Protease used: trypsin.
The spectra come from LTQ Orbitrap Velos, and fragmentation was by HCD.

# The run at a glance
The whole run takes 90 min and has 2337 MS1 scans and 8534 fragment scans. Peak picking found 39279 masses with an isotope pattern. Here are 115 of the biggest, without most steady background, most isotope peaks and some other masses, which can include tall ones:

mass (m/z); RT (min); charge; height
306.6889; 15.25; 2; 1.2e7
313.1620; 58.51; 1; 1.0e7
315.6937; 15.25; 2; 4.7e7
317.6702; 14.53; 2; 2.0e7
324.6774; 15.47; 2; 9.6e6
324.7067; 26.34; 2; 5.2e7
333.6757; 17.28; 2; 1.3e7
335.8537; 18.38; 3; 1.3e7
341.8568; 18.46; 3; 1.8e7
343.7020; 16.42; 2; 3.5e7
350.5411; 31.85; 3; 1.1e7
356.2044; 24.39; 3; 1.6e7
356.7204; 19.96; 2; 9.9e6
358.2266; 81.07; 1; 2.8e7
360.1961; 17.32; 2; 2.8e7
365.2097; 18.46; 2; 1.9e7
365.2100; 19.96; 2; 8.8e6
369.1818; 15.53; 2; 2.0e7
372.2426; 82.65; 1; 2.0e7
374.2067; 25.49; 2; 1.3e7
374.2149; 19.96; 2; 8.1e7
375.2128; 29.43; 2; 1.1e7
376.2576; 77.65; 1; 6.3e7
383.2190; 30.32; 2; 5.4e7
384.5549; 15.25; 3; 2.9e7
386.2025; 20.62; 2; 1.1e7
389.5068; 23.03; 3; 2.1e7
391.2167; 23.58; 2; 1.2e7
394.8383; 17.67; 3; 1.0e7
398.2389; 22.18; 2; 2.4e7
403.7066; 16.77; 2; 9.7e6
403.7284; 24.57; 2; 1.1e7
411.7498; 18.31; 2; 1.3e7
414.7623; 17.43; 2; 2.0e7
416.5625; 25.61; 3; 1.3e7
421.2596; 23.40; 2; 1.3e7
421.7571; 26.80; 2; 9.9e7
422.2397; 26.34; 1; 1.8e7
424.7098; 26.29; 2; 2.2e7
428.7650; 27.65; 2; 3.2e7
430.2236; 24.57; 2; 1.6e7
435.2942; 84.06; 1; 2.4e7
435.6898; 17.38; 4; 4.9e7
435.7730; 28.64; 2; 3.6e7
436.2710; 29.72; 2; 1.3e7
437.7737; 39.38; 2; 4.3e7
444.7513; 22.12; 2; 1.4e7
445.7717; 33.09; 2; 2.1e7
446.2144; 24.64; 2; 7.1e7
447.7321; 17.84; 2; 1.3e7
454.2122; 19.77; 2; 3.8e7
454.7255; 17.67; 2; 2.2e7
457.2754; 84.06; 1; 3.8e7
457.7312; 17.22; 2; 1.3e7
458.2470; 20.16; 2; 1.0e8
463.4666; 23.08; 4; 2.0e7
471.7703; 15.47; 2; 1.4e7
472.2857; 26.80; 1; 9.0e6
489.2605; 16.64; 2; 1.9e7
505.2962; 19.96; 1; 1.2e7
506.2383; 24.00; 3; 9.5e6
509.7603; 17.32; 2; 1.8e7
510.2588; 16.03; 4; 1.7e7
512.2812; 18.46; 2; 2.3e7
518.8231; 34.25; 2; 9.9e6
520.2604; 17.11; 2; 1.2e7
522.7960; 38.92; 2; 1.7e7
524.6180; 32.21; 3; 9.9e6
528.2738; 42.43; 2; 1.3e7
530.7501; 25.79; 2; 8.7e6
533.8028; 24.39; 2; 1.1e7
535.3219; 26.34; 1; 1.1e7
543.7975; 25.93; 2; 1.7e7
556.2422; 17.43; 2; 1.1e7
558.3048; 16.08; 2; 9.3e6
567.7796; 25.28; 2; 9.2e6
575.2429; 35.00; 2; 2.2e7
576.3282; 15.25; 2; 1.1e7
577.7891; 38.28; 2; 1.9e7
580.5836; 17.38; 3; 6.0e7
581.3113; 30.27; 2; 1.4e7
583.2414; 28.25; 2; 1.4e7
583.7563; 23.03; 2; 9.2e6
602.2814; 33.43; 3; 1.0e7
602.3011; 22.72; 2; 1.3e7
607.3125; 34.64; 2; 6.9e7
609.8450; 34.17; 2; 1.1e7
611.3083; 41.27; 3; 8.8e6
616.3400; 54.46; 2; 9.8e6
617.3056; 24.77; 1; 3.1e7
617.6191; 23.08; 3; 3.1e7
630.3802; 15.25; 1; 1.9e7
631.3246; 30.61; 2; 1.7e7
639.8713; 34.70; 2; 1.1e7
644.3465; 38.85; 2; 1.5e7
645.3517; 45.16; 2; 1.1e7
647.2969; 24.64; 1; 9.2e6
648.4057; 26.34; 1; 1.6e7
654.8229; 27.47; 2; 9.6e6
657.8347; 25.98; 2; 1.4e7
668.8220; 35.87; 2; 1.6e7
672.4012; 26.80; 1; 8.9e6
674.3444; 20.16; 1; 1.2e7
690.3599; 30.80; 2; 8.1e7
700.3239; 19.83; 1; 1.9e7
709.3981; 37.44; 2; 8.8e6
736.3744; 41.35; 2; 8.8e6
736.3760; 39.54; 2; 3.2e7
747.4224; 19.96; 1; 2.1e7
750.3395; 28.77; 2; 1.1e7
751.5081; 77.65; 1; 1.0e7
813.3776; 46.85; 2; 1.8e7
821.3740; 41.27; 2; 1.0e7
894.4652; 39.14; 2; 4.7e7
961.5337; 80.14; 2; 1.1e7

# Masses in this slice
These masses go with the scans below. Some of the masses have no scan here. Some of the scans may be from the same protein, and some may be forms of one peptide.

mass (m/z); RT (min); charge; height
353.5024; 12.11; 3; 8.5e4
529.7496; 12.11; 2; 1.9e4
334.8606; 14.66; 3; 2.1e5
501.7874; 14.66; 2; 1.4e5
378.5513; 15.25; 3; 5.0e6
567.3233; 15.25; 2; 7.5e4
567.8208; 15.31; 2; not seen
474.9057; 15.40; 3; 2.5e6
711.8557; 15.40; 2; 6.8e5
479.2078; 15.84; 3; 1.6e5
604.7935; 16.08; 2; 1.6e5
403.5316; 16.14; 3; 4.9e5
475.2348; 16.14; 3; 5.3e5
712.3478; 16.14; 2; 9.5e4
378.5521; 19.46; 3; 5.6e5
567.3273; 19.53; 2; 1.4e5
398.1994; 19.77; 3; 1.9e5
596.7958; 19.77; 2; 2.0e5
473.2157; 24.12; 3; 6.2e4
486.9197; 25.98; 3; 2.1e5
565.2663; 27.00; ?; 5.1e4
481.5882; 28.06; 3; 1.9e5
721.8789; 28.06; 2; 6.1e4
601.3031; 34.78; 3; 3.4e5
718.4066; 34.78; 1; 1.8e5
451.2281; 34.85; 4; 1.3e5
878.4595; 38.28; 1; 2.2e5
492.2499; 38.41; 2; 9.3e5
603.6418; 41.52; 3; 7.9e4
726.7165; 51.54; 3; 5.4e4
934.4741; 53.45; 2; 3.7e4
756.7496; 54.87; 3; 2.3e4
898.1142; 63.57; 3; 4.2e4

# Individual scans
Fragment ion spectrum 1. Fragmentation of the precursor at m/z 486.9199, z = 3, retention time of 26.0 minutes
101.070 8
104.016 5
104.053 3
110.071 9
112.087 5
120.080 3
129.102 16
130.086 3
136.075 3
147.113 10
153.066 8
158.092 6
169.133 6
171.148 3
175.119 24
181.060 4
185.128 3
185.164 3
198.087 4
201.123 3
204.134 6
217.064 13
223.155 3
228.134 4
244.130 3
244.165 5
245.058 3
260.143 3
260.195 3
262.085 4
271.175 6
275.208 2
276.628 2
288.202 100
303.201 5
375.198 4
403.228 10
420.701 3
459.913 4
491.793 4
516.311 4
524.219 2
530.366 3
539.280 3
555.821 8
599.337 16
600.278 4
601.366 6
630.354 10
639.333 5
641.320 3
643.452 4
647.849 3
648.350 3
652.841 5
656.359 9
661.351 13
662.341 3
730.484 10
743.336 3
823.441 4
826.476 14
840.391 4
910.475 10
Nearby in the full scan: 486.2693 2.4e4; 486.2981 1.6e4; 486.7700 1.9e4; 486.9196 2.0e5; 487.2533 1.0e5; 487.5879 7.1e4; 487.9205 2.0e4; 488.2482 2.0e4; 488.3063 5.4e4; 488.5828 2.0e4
Explained peaks:
- 101.070: Imm-Q
- 104.053: Imm-M
- 112.087: Imm-R-NH3
- 158.092: y1-NH3
- 175.119: y1
- 198.087: b2-CH4SO
- 228.134: int(NL)
- 245.058: b2-NH3
- 262.085: b2
- 271.175: y2-NH3
- 288.202: y2
- 403.228: y3
- 491.793: y8^2+
- 516.311: y4
- 539.280: int(PVNLD)
- 555.821: y9^2+
- 599.337: y10^2+
- 630.354: y5
- 647.849: y11-NH3^2+
- 648.350: y11-NH3^2+ isotope
- 656.359: y11^2+
- 826.476: y7
Matches:
1. M(+15.99)NSQRPVNLDLR: 99%

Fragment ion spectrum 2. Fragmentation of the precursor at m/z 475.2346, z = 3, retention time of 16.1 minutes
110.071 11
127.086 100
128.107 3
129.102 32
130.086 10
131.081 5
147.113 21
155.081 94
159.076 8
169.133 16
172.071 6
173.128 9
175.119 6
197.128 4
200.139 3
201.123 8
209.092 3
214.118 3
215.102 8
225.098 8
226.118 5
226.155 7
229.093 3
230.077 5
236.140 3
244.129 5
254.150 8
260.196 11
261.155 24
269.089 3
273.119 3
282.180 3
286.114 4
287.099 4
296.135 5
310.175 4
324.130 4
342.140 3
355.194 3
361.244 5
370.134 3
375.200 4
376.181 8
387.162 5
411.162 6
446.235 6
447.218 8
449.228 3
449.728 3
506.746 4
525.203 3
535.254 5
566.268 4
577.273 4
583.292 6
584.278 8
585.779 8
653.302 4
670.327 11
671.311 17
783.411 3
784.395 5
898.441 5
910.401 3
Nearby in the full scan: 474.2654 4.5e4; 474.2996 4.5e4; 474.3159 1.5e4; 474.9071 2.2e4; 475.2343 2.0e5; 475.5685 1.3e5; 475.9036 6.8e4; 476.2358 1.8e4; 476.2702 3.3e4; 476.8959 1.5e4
Explained peaks:
- 110.071: Imm-H
- 127.086: a2
- 129.102: y1-H2O
- 130.086: y1-NH3
- 131.081: y2^2+
- 147.113: y1
- 155.081: b2
- 159.076: int(TG)
- 169.133: int(PV-CO)
- 172.071: int(GN)
- 173.128: int(VT-CO)
- 197.128: int(PV)
- 201.123: int(VT)
- 225.098: int(SH)
- 226.155: a3
- 229.093: int(NN)
- 230.077: int(N(+0.98)N)
- 236.140: b3-H2O
- 244.129: y2-NH3
- 254.150: b3
- 261.155: y2
- 273.119: int(TGN)
- 286.114: int(GNN)
- 296.135: int(SHA)
- 324.130: int(HAN(+0.98))
- 355.194: b4
- 376.181: y3
- 387.162: int(TGNN)
- 411.162: int(SHAN(+0.98))
- 447.218: y4
- 506.746: y9^2+
- 535.254: y10^2+
- 584.278: y5
- 585.779: y11^2+
- 653.302: y6-H2O
- 671.311: y6
- 784.395: y7
- 898.441: y8
Matches:
1. GPVTGNNISHAN(+0.98)NK: 95%

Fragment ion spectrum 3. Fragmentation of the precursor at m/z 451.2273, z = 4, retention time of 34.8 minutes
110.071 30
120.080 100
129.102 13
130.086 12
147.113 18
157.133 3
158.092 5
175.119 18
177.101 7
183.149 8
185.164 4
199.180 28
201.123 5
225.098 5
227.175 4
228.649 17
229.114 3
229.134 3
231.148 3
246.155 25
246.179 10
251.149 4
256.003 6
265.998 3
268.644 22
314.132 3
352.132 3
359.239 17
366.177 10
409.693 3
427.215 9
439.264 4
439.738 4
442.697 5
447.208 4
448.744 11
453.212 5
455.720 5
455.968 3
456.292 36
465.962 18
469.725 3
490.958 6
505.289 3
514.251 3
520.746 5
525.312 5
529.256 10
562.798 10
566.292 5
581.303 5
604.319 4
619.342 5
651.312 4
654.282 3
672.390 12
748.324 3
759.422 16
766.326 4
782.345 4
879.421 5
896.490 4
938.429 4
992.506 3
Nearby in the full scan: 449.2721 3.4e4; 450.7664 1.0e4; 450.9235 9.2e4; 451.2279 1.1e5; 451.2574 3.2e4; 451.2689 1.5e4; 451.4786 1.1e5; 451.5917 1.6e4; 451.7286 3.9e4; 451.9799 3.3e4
Explained peaks: no ion series assigned
Matches: no reliable match

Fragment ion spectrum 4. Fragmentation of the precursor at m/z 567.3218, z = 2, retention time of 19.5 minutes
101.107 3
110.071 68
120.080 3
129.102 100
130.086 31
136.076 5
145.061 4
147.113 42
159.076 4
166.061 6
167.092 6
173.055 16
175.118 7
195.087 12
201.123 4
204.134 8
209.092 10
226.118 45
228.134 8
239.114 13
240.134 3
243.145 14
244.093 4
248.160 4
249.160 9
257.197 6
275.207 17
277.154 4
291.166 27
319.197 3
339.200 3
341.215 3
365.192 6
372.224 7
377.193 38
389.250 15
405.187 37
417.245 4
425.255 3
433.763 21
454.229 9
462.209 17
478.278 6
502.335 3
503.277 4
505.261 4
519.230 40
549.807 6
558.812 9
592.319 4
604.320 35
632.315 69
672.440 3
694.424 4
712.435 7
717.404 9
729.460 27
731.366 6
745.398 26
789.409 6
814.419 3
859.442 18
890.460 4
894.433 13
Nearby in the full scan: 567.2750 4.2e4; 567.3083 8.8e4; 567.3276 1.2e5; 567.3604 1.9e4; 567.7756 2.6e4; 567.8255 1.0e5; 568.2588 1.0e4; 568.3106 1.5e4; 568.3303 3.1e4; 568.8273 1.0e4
Explained peaks:
- 101.107: Imm-K
- 129.102: y1-H2O
- 130.086: y1-NH3
- 147.113: y1
- 243.145: y2-H2O
- 372.224: y3-NH3
- 389.250: y3
- 405.187: b4
- 502.335: y4
- 519.230: b5
- 558.812: precursor-NH3^2+
- 604.320: a6
- 632.315: b6
- 712.435: y6-NH3
- 717.404: a7
- 729.460: y6
- 745.398: b7
Matches:
1. M(+15.99)GISNILKNK: 80%

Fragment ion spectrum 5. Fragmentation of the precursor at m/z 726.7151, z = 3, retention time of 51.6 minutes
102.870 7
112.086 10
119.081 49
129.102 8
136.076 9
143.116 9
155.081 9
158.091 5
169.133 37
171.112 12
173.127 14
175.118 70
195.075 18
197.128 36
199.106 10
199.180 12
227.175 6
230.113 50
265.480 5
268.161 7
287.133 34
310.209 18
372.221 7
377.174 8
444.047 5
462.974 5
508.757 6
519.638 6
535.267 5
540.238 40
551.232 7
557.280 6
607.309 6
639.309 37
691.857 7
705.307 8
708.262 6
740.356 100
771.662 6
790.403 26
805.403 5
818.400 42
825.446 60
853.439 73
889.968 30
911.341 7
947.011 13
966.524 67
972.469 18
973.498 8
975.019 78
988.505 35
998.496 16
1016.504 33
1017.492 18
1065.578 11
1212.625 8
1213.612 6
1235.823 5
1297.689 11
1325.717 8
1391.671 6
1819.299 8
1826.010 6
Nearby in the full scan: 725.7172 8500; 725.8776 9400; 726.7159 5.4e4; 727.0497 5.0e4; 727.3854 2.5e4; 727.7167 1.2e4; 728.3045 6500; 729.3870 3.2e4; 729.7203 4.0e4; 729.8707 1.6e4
Explained peaks:
- 112.086: Imm-R-NH3
- 136.076: Imm-Y
- 143.116: int(GL-CO)
- 155.081: int(PG)
- 158.091: y1-NH3
- 169.133: int(PV-CO)
- 171.112: int(GL)
- 175.118: y1
- 197.128: int(PV)
- 199.106: int(PT)
- 199.180: int(II-CO)
- 227.175: int(II)
- 230.113: b2
- 287.133: b3
- 377.174: y3
- 540.238: y4
- 639.309: y5
- 705.307: b7
- 740.356: y6
- 790.403: a8
- 818.400: b8
- 853.439: y7
- 889.968: y16^2+
- 966.524: y8
- 975.019: y18^2+
- 988.505: a10
- 998.496: b10-H2O
- 1016.504: b10
- 1065.578: y9
- 1212.625: b12
- 1325.717: b13
Matches:
1. TQGLEPGLPTPVIITVYSDR with a sodium ion in place of a proton (+21.982 Da); the site is not settled: 90%

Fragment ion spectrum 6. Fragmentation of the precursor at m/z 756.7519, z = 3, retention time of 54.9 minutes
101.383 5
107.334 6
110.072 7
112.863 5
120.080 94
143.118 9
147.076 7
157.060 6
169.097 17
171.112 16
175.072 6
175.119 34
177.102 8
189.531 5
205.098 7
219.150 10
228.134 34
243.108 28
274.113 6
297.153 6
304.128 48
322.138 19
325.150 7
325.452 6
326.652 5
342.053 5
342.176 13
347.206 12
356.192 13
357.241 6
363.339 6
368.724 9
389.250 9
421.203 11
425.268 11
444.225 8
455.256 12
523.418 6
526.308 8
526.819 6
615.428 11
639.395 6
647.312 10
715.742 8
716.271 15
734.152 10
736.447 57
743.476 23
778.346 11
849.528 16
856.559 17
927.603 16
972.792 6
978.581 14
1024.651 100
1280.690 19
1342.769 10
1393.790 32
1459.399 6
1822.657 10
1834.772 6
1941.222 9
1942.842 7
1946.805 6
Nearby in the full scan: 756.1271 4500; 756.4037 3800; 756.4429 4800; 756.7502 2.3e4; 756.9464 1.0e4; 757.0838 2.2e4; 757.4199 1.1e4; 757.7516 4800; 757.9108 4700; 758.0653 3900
Explained peaks:
- 110.072: Imm-H
- 120.080: Imm-F
- 147.076: a2
- 157.060: b2-H2O
- 175.072: b2
- 175.119: y1
- 228.134: int(LN)
- 243.108: int(NQ)
- 304.128: b3-H2O
- 322.138: b3
- 342.176: int(NQV)
- 356.192: int(LNQ)
- 368.724: y6^2+
- 421.203: b4
- 425.268: y3
- 526.308: y4
- 639.395: y5
- 736.447: y6
- 849.528: y7
- 978.581: y8
- 1280.690: y11
- 1393.790: y12
Matches:
1. SSFVLNQVLNSTELPLTHLR: 99%

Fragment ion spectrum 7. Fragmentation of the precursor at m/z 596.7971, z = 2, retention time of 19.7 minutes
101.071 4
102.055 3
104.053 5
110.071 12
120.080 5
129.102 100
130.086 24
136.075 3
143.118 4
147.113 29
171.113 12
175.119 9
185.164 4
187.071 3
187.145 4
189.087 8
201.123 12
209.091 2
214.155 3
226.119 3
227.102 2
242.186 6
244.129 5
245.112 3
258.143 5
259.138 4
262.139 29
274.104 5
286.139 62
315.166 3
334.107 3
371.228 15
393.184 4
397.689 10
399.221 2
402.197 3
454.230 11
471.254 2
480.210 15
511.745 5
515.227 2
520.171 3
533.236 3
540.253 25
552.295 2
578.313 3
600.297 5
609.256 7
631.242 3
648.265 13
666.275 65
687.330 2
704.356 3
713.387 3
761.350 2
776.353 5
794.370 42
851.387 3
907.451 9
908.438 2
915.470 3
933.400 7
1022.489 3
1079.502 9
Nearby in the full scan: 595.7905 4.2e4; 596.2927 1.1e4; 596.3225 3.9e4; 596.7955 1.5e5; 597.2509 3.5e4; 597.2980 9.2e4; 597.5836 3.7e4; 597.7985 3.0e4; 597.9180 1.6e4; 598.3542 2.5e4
Explained peaks:
- 102.055: Imm-E
- 104.053: Imm-M
- 129.102: y1-H2O
- 130.086: y1-NH3
- 143.118: a2
- 147.113: y1
- 171.113: b2
- 187.071: int(GE)
- 242.186: int(IK)
- 244.129: y2-H2O
- 245.112: y2-NH3
- 258.143: a3
- 262.139: y2
- 274.104: int(GES)
- 286.139: b3
- 315.166: int(KGE)
- 334.107: int(SMD)
- 371.228: a4
- 393.184: y3
- 397.689: y7^2+
- 399.221: b4
- 402.197: int(KGES)
- 454.230: y8^2+
- 480.210: y4
- 511.745: y9^2+
- 515.227: b10-NH3^2+
- 540.253: y10^2+
- 609.256: y5
- 648.265: y6-H2O
- 666.275: y6
- 713.387: b7
- 776.353: y7-H2O
- 794.370: y7
- 907.451: y8
- 1022.489: y9
- 1079.502: y10
Matches:
1. IGDIKGESMDK: 99%

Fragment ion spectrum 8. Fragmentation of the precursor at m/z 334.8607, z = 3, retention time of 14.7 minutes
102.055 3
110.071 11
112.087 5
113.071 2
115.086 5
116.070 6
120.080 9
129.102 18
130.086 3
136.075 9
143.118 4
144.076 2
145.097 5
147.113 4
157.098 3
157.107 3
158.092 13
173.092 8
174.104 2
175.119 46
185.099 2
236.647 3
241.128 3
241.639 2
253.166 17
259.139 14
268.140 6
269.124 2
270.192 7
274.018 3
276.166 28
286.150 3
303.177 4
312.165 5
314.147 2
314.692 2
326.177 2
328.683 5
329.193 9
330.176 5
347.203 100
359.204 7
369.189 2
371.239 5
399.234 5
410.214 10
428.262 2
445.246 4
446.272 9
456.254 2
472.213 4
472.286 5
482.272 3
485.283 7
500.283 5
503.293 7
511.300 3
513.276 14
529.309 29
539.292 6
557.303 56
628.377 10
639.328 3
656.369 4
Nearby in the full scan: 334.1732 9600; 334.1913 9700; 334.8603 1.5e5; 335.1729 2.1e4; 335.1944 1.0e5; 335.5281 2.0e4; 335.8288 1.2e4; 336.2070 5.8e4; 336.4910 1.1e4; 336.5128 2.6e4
Explained peaks:
- 102.055: Imm-E
- 112.087: Imm-R-NH3
- 129.102: int(GV-CO)
- 145.097: int(AT-CO)
- 157.098: int(GV)
- 157.107: y1-H2O
- 158.092: y1-NH3
- 173.092: int(AT)
- 174.104: y3^2+
- 175.119: y1
- 241.639: b4-H2O^2+
- 253.166: b2-NH3
- 259.139: y2-NH3
- 268.140: int(RE-H2O)
- 270.192: b2
- 276.166: y2
- 286.150: int(RE)
- 329.193: y3-H2O
- 330.176: y3-NH3
- 347.203: y3
- 371.239: a3
- 399.234: b3
- 428.262: y4-H2O
- 445.246: y8^2+
- 446.272: y4
- 472.286: a4
- 482.272: b4-H2O
- 485.283: y5-H2O
- 500.283: b4
- 503.293: y5
- 529.309: a5
- 539.292: b5-H2O
- 557.303: b5
- 628.377: a6
- 656.369: b6
Matches:
1. IRETGVATR: 99%

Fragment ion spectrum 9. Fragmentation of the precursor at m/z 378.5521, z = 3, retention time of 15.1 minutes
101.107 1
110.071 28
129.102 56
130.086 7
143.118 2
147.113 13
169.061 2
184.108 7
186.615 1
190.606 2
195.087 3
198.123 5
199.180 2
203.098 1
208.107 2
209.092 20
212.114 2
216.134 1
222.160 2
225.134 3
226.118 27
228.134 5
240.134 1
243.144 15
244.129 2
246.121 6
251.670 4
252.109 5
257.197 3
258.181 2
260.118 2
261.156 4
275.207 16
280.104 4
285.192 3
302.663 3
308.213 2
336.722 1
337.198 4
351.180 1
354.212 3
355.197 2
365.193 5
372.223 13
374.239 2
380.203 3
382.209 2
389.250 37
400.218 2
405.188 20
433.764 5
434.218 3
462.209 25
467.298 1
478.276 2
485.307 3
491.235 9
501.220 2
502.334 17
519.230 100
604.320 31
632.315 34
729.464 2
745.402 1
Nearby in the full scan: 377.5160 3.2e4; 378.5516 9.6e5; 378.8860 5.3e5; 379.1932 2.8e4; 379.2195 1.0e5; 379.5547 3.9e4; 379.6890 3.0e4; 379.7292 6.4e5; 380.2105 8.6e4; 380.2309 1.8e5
Explained peaks:
- 101.107: Imm-K
- 129.102: y1-H2O
- 130.086: y1-NH3
- 147.113: y1
- 186.615: y3-NH3^2+
- 228.134: int(NI)
- 243.144: y2-H2O
- 244.129: y2-NH3
- 251.670: y4^2+
- 261.156: y2
- 308.213: y5^2+
- 372.223: y3-NH3
- 389.250: y3
- 485.307: y4-NH3
- 501.220: b5-H2O
- 502.334: y4
- 519.230: b5
- 632.315: b6
- 729.464: y6
- 745.402: b7
Matches:
1. M(+15.99)GISNILKNK: 90%

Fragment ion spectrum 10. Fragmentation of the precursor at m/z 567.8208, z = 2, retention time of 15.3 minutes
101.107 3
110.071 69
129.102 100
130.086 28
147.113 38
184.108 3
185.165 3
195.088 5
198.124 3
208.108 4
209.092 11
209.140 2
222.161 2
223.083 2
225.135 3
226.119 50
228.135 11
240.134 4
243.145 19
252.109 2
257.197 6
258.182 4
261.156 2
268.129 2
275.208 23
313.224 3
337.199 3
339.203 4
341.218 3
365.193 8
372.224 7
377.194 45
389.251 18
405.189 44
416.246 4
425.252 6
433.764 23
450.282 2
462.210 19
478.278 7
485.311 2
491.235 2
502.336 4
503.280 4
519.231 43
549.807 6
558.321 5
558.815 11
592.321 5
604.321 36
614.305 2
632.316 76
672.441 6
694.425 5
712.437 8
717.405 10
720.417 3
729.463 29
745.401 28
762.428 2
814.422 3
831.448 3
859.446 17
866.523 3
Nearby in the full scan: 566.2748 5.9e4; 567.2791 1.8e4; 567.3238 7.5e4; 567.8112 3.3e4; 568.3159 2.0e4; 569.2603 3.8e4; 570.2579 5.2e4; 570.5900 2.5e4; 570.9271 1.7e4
Explained peaks:
- 101.107: Imm-K
- 129.102: y1-H2O
- 130.086: y1-NH3
- 147.113: y1
- 243.145: y2-H2O
- 261.156: y2
- 341.218: int(NIL)
- 372.224: y3-NH3
- 389.251: y3
- 485.311: y4-NH3
- 502.336: y4
- 558.321: precursor-H2O^2+
- 712.437: y6-NH3
- 729.463: y6
Matches:
1. M(+15.99)GISNILKNK at M+1: 99%

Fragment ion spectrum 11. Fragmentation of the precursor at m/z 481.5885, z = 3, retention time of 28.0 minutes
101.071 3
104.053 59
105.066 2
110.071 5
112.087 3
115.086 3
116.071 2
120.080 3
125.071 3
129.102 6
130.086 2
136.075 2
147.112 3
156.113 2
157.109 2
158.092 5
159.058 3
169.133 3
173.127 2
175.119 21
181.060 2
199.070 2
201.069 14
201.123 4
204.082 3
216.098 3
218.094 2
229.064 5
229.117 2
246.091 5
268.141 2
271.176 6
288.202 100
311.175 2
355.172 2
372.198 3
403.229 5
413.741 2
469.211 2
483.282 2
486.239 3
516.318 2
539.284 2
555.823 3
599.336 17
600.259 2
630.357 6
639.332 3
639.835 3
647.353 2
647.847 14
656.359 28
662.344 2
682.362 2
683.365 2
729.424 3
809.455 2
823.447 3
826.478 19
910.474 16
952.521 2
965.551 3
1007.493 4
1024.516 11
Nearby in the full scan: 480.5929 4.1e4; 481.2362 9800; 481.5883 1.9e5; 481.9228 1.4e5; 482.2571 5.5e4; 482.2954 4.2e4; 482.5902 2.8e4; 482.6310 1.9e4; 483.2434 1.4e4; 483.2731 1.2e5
Against scan 1, the neutral mass is about 15.99 Da lighter. Shared peaks include that scan's y2, y3, y4, y5, y7, y9^2+, y10^2+ and y11^2+. Moved by the same mass: that scan's b2 to 246.091.
Explained peaks:
- 101.071: Imm-Q
- 104.053: Imm-M
- 112.087: Imm-R-NH3
- 157.109: y1-H2O
- 158.092: y1-NH3
- 175.119: y1
- 201.123: int(LD-CO)
- 216.098: int(SQ)
- 218.094: a2
- 229.064: b2-NH3
- 229.117: int(LD)
- 246.091: b2
- 271.176: y2-NH3
- 288.202: y2
- 372.198: int(SQR)
- 403.229: y3
- 413.741: y7^2+
- 483.282: y8-NH3^2+
- 486.239: int(NSQR)
- 516.318: y4
- 539.284: int(PVNLD)
- 555.823: y9^2+
- 599.336: y10^2+
- 600.259: b5-NH3
- 630.357: y5
- 647.353: y11-H2O^2+
- 647.847: y11-NH3^2+
- 656.359: y11^2+
- 729.424: y6
- 809.455: y7-NH3
- 826.478: y7
- 965.551: y8-NH3
Matches:
1. MNSQRPVNLDLR: 99%

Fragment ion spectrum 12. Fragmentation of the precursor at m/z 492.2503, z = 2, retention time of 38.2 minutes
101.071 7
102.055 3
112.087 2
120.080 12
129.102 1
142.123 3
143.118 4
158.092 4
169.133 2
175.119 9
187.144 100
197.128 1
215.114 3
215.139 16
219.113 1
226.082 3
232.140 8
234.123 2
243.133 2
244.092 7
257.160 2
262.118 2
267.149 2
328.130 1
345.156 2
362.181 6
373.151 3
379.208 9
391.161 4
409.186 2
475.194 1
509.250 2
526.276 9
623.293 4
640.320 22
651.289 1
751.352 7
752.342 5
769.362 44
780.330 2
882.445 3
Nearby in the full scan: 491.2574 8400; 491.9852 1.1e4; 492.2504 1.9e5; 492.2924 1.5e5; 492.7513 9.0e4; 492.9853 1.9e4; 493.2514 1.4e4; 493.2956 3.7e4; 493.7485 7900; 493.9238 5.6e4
Explained peaks: no ion series assigned
Matches: none found

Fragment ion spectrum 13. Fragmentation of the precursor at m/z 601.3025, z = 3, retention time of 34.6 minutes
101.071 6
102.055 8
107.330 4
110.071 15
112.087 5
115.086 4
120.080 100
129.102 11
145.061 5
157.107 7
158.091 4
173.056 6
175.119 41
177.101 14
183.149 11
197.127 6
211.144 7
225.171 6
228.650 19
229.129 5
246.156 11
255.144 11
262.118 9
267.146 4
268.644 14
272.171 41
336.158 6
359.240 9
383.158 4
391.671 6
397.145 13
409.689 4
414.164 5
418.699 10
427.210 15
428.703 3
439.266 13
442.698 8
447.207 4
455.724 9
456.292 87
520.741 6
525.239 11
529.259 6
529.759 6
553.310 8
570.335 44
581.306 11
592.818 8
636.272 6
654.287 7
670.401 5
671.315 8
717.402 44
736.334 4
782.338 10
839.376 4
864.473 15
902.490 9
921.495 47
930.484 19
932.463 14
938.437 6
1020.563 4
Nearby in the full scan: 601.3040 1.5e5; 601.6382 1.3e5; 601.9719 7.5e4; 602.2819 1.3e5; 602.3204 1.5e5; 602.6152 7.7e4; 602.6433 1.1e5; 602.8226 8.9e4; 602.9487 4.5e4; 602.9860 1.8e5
Explained peaks: no ion series assigned
Matches: unknown

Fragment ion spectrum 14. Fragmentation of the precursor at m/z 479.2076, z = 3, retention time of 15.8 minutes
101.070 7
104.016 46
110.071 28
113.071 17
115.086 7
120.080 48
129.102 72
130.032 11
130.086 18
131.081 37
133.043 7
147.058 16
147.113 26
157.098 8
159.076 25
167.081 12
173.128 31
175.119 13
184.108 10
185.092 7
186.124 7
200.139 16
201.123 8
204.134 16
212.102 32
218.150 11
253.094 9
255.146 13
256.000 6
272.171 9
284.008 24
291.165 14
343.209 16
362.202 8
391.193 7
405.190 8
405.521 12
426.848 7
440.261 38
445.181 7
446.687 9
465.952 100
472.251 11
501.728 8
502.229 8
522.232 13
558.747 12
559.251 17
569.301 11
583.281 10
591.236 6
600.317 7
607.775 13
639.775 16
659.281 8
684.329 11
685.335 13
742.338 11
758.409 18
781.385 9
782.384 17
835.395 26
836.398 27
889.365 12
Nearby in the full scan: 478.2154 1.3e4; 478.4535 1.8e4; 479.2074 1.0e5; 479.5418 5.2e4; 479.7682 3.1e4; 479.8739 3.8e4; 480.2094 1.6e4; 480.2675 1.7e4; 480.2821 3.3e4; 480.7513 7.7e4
Explained peaks:
- 110.071: Imm-H
- 129.102: y1-H2O
- 130.086: y1-NH3
- 131.081: a2
- 133.043: Imm-C(cam)
- 147.113: y1
- 159.076: b2
- 186.124: y2-H2O
- 204.134: y2
- 291.165: y3
- 362.202: y4
- 522.232: y5
- 889.365: y8-CH4SO
Matches:
1. ASPNLM(+15.99)M(+15.99)HC(+57.02)ASGK: 99%

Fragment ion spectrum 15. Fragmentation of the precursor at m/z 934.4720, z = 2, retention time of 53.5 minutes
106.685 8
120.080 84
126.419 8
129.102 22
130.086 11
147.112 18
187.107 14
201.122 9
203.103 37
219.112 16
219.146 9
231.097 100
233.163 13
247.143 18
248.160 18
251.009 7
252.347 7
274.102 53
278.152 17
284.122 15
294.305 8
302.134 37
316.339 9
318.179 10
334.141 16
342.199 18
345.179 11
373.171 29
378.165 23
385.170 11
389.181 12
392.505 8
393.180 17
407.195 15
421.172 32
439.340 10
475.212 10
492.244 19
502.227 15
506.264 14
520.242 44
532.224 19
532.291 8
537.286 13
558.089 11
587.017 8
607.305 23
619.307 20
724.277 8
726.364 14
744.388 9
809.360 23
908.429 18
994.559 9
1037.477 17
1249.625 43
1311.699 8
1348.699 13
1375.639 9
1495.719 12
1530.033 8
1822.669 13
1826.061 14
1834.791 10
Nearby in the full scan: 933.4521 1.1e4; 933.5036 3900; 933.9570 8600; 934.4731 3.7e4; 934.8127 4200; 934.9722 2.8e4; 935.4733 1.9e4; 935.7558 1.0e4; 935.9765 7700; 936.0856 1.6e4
Explained peaks:
- 120.080: Imm-F
- 129.102: y1-H2O
- 130.086: y1-NH3
- 147.112: y1
- 187.107: b2
- 201.122: int(TV)
- 219.112: int(AF)
- 219.146: int(FV-CO)
- 247.143: int(FV)
- 274.102: int(SDA)
- 278.152: y2
- 284.122: b3-H2O
- 302.134: b3
- 318.179: int(AFV)
- 334.141: int(DAF)
- 342.199: int(VLE)
- 345.179: a4
- 373.171: b4
- 389.181: y3-H2O
- 407.195: y3
- 421.172: int(SDAF)
- 492.244: a5
- 502.227: b5-H2O
- 506.264: y4
- 520.242: b5
- 607.305: y5
- 619.307: b6
- 809.360: y7
- 908.429: y8
- 1037.477: y9
- 1249.625: y11
- 1348.699: y12
Matches:
1. VSDAFVVLEVSDTVEMK: 99%

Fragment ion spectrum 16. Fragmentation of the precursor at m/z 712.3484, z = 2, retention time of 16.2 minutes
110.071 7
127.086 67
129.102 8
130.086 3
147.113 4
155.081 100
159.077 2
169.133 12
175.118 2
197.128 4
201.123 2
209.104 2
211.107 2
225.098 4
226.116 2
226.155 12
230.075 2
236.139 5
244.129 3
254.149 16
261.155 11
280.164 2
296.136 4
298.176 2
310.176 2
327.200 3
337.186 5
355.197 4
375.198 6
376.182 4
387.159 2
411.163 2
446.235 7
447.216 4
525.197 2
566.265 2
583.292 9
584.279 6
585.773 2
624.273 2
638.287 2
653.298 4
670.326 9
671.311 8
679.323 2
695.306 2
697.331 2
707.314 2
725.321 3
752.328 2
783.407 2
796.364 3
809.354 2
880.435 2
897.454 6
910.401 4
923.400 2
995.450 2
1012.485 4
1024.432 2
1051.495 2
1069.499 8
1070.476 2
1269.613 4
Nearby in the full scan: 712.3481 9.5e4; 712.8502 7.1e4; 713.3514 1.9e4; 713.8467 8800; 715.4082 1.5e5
The same neutral mass as scan 2, at another charge and at about the same time. A modification may sit on another residue here, which would move the fragments between the two sites. Recurring here: scan 2's b2, b3, b4, y1, y2 and y11^2+.
Explained peaks:
- 110.071: Imm-H
- 127.086: a2
- 129.102: y1-H2O
- 130.086: y1-NH3
- 147.113: y1
- 155.081: b2
- 159.077: int(TG)
- 169.133: int(PV-CO)
- 197.128: int(PV)
- 201.123: int(VT)
- 209.104: int(HA)
- 225.098: int(SH)
- 226.155: a3
- 230.075: int(N(+0.98)N)
- 236.139: b3-H2O
- 244.129: y2-NH3
- 254.149: b3
- 261.155: y2
- 280.164: int(PVT-H2O)
- 296.136: int(SHA)
- 298.176: int(PVT)
- 327.200: a4
- 337.186: b4-H2O
- 355.197: b4
- 375.198: y3
- 446.235: y4
- 566.265: y5-NH3
- 583.292: y5
- 585.773: y11^2+
- 653.298: y6-NH3
- 670.326: y6
- 783.407: y7
- 897.454: y8
- 995.450: y9-NH3
- 1012.485: y9
- 1051.495: y10-H2O
- 1069.499: y10
- 1269.613: y12
Matches:
1. GPVTGN(+0.98)NISHANNK: 98%

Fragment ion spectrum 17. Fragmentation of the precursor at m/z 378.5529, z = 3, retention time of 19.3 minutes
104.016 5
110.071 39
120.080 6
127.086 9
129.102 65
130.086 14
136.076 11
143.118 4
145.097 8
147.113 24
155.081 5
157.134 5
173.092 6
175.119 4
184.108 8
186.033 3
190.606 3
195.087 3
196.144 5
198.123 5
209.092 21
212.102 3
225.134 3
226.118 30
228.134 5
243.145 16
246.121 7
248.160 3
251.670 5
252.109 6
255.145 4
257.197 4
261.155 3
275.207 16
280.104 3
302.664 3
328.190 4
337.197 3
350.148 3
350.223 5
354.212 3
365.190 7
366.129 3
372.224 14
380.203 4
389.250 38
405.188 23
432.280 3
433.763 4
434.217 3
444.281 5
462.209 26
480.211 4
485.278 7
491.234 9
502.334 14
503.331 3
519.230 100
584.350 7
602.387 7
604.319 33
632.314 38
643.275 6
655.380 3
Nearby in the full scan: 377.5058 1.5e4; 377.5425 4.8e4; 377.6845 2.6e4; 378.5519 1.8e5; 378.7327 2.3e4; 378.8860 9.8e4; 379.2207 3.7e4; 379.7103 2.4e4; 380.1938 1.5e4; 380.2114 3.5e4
Same precursor as scan 9, but 4 min later. The peaks in common include scan 9's y1, y2, y3, y4 and y4^2+.
Explained peaks:
- 129.102: y1-H2O
- 130.086: y1-NH3
- 147.113: y1
- 243.145: y2-H2O
- 251.670: y4^2+
- 261.155: y2
- 372.224: y3-NH3
- 389.250: y3
- 502.334: y4
Matches:
1. M(+15.99)GISNILKNK: 90%

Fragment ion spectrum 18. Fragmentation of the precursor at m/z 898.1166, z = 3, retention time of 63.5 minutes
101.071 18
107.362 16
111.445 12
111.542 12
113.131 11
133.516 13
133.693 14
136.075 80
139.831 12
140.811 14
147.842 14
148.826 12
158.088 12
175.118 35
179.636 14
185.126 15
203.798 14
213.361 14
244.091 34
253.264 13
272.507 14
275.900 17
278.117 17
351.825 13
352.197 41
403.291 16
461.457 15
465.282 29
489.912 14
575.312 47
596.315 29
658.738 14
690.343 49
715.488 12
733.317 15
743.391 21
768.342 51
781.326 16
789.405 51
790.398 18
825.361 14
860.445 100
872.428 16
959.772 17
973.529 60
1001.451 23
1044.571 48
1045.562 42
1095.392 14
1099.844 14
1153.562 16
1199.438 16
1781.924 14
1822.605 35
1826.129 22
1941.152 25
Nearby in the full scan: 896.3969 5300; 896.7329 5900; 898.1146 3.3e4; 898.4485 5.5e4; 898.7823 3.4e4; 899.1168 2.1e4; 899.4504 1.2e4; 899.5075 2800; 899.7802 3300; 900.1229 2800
Explained peaks:
- 101.071: Imm-Q
- 136.075: Imm-Y
- 175.118: y1
- 185.126: int(LA)
- 244.091: int(NE)
- 352.197: b3
- 465.282: b4
- 575.312: y5
- 596.315: b5
- 690.343: y6
- 743.391: b6
- 768.342: b12^2+
- 789.405: y7
- 860.445: y8
- 872.428: b7
- 973.529: y9
- 1044.571: y10
Matches:
1. TLHLMFEEQYNELALAVDSIAER: 99%

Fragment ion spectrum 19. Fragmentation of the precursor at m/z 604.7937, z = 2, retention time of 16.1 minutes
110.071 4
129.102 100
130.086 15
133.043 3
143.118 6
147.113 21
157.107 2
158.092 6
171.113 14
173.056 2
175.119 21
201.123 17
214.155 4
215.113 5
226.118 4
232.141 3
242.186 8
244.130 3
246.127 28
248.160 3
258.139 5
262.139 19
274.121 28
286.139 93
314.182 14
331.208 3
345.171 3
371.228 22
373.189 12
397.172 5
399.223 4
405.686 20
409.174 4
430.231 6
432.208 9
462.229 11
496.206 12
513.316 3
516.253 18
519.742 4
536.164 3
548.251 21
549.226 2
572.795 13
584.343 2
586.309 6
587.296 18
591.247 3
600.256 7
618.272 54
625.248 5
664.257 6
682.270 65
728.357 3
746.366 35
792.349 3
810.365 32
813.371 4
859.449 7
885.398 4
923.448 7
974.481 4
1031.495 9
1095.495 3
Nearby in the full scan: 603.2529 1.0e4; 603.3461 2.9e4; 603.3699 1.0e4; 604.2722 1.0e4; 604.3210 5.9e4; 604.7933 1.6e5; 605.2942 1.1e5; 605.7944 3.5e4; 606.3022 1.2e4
Compared with scan 7, this peptide measures about 15.99 Da heavier. The peaks in common include that scan's b2, b3, b4, y1 and y2. Moved by the same mass: that scan's y3 to 409.174, y4 to 496.206, y5 to 625.248, y6 to 682.270, y7 to 810.365.
Explained peaks:
- 129.102: y1-H2O
- 130.086: y1-NH3
- 143.118: a2
- 147.113: y1
- 171.113: b2
- 173.056: int(GD)
- 242.186: int(IK)
- 244.130: y2-H2O
- 262.139: y2
- 286.139: b3
- 371.228: a4
- 397.172: y7-NH3^2+
- 399.223: b4
- 405.686: y7^2+
- 409.174: y3
- 430.231: y8-CH4SO^2+
- 432.208: y4-CH4SO
- 462.229: y8^2+
- 496.206: y4
- 516.253: y10-CH4SO^2+
- 519.742: y9^2+
- 548.251: y10^2+
- 572.795: precursor-CH4SO^2+
- 584.343: b6
- 618.272: y6-CH4SO
- 625.248: y5
- 664.257: y6-H2O
- 682.270: y6
- 746.366: y7-CH4SO
- 792.349: y7-H2O
- 810.365: y7
- 859.449: y8-CH4SO
- 923.448: y8
- 974.481: y9-CH4SO
- 1031.495: y10-CH4SO
- 1095.495: y10
Matches:
1. IGDIKGESM(+15.99)DK: 99%

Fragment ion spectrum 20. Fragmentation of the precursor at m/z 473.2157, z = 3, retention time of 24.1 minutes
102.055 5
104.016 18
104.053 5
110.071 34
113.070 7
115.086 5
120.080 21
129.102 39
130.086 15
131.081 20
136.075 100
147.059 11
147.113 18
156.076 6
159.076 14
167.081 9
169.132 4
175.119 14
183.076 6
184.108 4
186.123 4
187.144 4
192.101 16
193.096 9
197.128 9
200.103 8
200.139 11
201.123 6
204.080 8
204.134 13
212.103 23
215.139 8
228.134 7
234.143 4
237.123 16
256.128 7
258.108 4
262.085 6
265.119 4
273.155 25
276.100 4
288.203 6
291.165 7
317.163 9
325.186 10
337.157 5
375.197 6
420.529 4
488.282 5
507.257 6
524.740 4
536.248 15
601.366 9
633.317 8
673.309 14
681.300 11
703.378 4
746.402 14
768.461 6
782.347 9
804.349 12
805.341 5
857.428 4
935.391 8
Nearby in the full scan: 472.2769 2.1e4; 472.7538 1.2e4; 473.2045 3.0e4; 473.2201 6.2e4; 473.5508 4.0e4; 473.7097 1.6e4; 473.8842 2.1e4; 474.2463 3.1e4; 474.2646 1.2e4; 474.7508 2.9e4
Against scan 14, the neutral mass is about 17.98 Da lighter. The peaks in common include scan 14's b2, y1, y2 and y3.
Explained peaks:
- 104.053: Imm-M
- 110.071: Imm-H
- 129.102: y1-H2O
- 130.086: y1-NH3
- 131.081: a2
- 147.113: y1
- 159.076: b2
- 186.123: y2-H2O
- 204.134: y2
- 228.134: a3
- 256.128: b3
- 273.155: y3-H2O
- 291.165: y3
- 325.186: int(PNL)
- 337.157: y6^2+
- 420.529: y11^3+
- 524.740: y9^2+
- 536.248: y5
- 673.309: y6
- 804.349: y7
- 935.391: y8
Matches:
1. ASPNLMMHC(+71.04)ASGK: 75%

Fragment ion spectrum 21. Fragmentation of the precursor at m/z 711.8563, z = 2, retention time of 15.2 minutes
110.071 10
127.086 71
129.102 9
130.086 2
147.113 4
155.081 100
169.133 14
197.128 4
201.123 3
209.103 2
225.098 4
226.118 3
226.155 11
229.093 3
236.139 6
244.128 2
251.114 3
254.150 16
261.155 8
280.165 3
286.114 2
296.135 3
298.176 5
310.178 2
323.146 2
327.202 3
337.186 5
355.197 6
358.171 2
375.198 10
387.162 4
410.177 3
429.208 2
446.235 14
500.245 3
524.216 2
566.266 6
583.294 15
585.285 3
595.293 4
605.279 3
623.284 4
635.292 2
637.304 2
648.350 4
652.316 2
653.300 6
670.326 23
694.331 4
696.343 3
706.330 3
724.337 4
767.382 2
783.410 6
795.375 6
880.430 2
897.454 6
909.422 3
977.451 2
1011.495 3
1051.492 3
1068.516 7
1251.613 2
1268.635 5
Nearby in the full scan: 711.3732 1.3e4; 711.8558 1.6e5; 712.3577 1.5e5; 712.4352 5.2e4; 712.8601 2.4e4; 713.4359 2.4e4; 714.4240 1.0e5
Compared with scan 2, this peptide measures about 0.98 Da lighter. The peaks in common include that scan's b2, b3, b4, y1 and y2. Shifted by that mass: scan 2's y3 to 375.198, y4 to 446.235, y5 to 583.294, y6 to 670.326, y7 to 783.410.
Explained peaks:
- 110.071: Imm-H
- 127.086: a2
- 129.102: y1-H2O
- 130.086: y1-NH3
- 147.113: y1
- 155.081: b2
- 169.133: int(PV-CO)
- 197.128: int(PV)
- 201.123: int(VT)
- 209.103: int(HA)
- 225.098: int(SH)
- 226.155: a3
- 229.093: int(NN)
- 236.139: b3-H2O
- 244.128: y2-NH3
- 254.150: b3
- 261.155: y2
- 280.165: int(PVT-H2O)
- 286.114: int(GNN)
- 296.135: int(SHA)
- 298.176: int(PVT)
- 323.146: int(HAN)
- 327.202: a4
- 337.186: b4-H2O
- 355.197: b4
- 358.171: y3-NH3
- 375.198: y3
- 387.162: int(TGNN)
- 410.177: int(SHAN)
- 429.208: y4-NH3
- 446.235: y4
- 566.266: y5-NH3
- 583.294: y5
- 585.285: y11^2+
- 623.284: b7-NH3
- 652.316: y6-H2O
- 653.300: y6-NH3
- 670.326: y6
- 783.410: y7
- 880.430: y8-NH3
- 897.454: y8
- 1011.495: y9
- 1051.492: y10-NH3
- 1068.516: y10
- 1251.613: y12-NH3
- 1268.635: y12
Matches:
1. GPVTGNNISHANNK: 99%

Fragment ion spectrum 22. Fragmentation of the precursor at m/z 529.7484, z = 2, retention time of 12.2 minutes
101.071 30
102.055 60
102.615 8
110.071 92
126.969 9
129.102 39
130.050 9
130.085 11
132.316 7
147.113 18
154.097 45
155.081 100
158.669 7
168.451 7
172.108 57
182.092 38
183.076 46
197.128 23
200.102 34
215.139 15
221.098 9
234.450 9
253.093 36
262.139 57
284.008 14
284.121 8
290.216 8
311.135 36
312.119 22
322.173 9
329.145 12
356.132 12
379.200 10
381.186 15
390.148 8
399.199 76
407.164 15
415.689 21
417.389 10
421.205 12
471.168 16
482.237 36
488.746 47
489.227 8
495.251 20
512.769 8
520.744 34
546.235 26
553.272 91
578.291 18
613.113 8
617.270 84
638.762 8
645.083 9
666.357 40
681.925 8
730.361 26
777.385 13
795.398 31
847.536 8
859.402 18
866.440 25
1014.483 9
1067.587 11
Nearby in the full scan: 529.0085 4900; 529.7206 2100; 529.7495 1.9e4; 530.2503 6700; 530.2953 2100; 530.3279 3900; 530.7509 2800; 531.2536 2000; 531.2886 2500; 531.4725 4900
Explained peaks:
- 101.071: a1
- 102.055: Imm-E
- 110.071: Imm-H
- 129.102: y1-H2O
- 130.085: y1-NH3
- 147.113: y1
- 172.108: a2
- 182.092: b2-H2O
- 183.076: b2-NH3
- 200.102: b2
- 253.093: int(HD)
- 262.139: y2
- 311.135: b3-H2O
- 312.119: b3-NH3
- 329.145: b3
- 381.186: y3-H2O
- 399.199: y3
- 471.168: int(AM(+15.99)HD)
- 482.237: y4-CH4SO
- 495.251: b5-H2O
- 520.744: precursor-H2O^2+
- 546.235: y4
- 553.272: y5-CH4SO
- 617.270: y5
- 666.357: y6-CH4SO
- 730.361: y6
- 795.398: y7-CH4SO
- 859.402: y7
- 866.440: y8-CH4SO
Matches:
1. QAEIAM(+15.99)HDK: 99%

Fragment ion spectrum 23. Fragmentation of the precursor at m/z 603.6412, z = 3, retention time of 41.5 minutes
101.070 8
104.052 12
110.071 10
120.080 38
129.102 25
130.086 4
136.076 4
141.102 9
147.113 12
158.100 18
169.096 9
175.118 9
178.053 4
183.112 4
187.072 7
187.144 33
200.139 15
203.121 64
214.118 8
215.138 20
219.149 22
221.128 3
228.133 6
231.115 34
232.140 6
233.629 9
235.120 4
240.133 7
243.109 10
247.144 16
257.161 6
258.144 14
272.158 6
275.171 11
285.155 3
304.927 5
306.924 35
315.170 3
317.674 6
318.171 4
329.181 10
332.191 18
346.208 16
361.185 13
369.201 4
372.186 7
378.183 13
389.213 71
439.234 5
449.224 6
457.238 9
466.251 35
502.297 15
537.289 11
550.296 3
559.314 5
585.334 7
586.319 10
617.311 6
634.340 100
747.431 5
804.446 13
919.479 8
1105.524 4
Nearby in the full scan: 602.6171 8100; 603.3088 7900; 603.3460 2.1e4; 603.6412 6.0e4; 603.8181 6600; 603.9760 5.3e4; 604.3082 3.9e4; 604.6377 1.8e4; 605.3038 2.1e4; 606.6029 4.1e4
Explained peaks:
- 104.052: Imm-M
- 110.071: Imm-H
- 120.080: Imm-F
- 141.102: int(PA-CO)
- 169.096: int(PA)
- 175.118: y1
- 187.072: int(GE)
- 200.139: int(NL-CO)
- 203.121: a2
- 214.118: int(VN)
- 219.149: int(VF-CO)
- 228.133: int(NL)
- 231.115: b2
- 232.140: y2
- 233.629: y4^2+
- 235.120: int(PH)
- 247.144: int(VF)
- 285.155: int(NLG)
- 317.674: y6^2+
- 361.185: int(FVN)
- 369.201: y3
- 378.183: b3
- 449.224: y4-NH3
- 466.251: y4
- 537.289: y5
- 617.311: y6-NH3
- 634.340: y6
- 747.431: y7
- 804.446: y8
- 919.479: y9
Matches:
1. MVFVNLGEDGLPAPHGR: 99%

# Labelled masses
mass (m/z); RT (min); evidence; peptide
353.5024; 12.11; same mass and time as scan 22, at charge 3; QAEIAM(+15.99)HDK
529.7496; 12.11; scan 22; QAEIAM(+15.99)HDK
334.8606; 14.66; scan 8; IRETGVATR
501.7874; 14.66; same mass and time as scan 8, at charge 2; IRETGVATR
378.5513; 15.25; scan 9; M(+15.99)GISNILKNK
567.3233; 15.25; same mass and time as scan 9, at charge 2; M(+15.99)GISNILKNK
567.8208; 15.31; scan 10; M(+15.99)GISNILKNK at M+1
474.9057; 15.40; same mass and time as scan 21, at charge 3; GPVTGNNISHANNK
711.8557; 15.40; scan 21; GPVTGNNISHANNK
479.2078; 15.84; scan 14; ASPNLM(+15.99)M(+15.99)HC(+57.02)ASGK
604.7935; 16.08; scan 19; IGDIKGESM(+15.99)DK
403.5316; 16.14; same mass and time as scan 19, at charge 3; IGDIKGESM(+15.99)DK
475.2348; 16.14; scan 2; GPVTGNNISHAN(+0.98)NK
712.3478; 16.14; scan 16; GPVTGN(+0.98)NISHANNK
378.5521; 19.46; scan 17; M(+15.99)GISNILKNK
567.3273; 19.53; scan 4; M(+15.99)GISNILKNK (uncertain)
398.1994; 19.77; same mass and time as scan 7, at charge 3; IGDIKGESMDK
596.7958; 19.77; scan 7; IGDIKGESMDK
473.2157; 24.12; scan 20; ASPNLMMHC(+71.04)ASGK (uncertain)
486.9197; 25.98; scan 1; M(+15.99)NSQRPVNLDLR
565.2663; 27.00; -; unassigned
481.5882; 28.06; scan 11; MNSQRPVNLDLR
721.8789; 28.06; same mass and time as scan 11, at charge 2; MNSQRPVNLDLR
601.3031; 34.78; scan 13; unassigned
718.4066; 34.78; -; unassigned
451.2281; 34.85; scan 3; unassigned
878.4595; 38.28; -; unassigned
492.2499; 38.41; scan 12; unassigned
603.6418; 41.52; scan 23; MVFVNLGEDGLPAPHGR
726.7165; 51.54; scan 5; TQGLEPGLPTPVIITVYSDR and a sodium ion in place of a proton (+21.982 Da), position not fixed by the fragments
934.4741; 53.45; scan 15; VSDAFVVLEVSDTVEMK
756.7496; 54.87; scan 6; SSFVLNQVLNSTELPLTHLR
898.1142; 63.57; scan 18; TLHLMFEEQYNELALAVDSIAER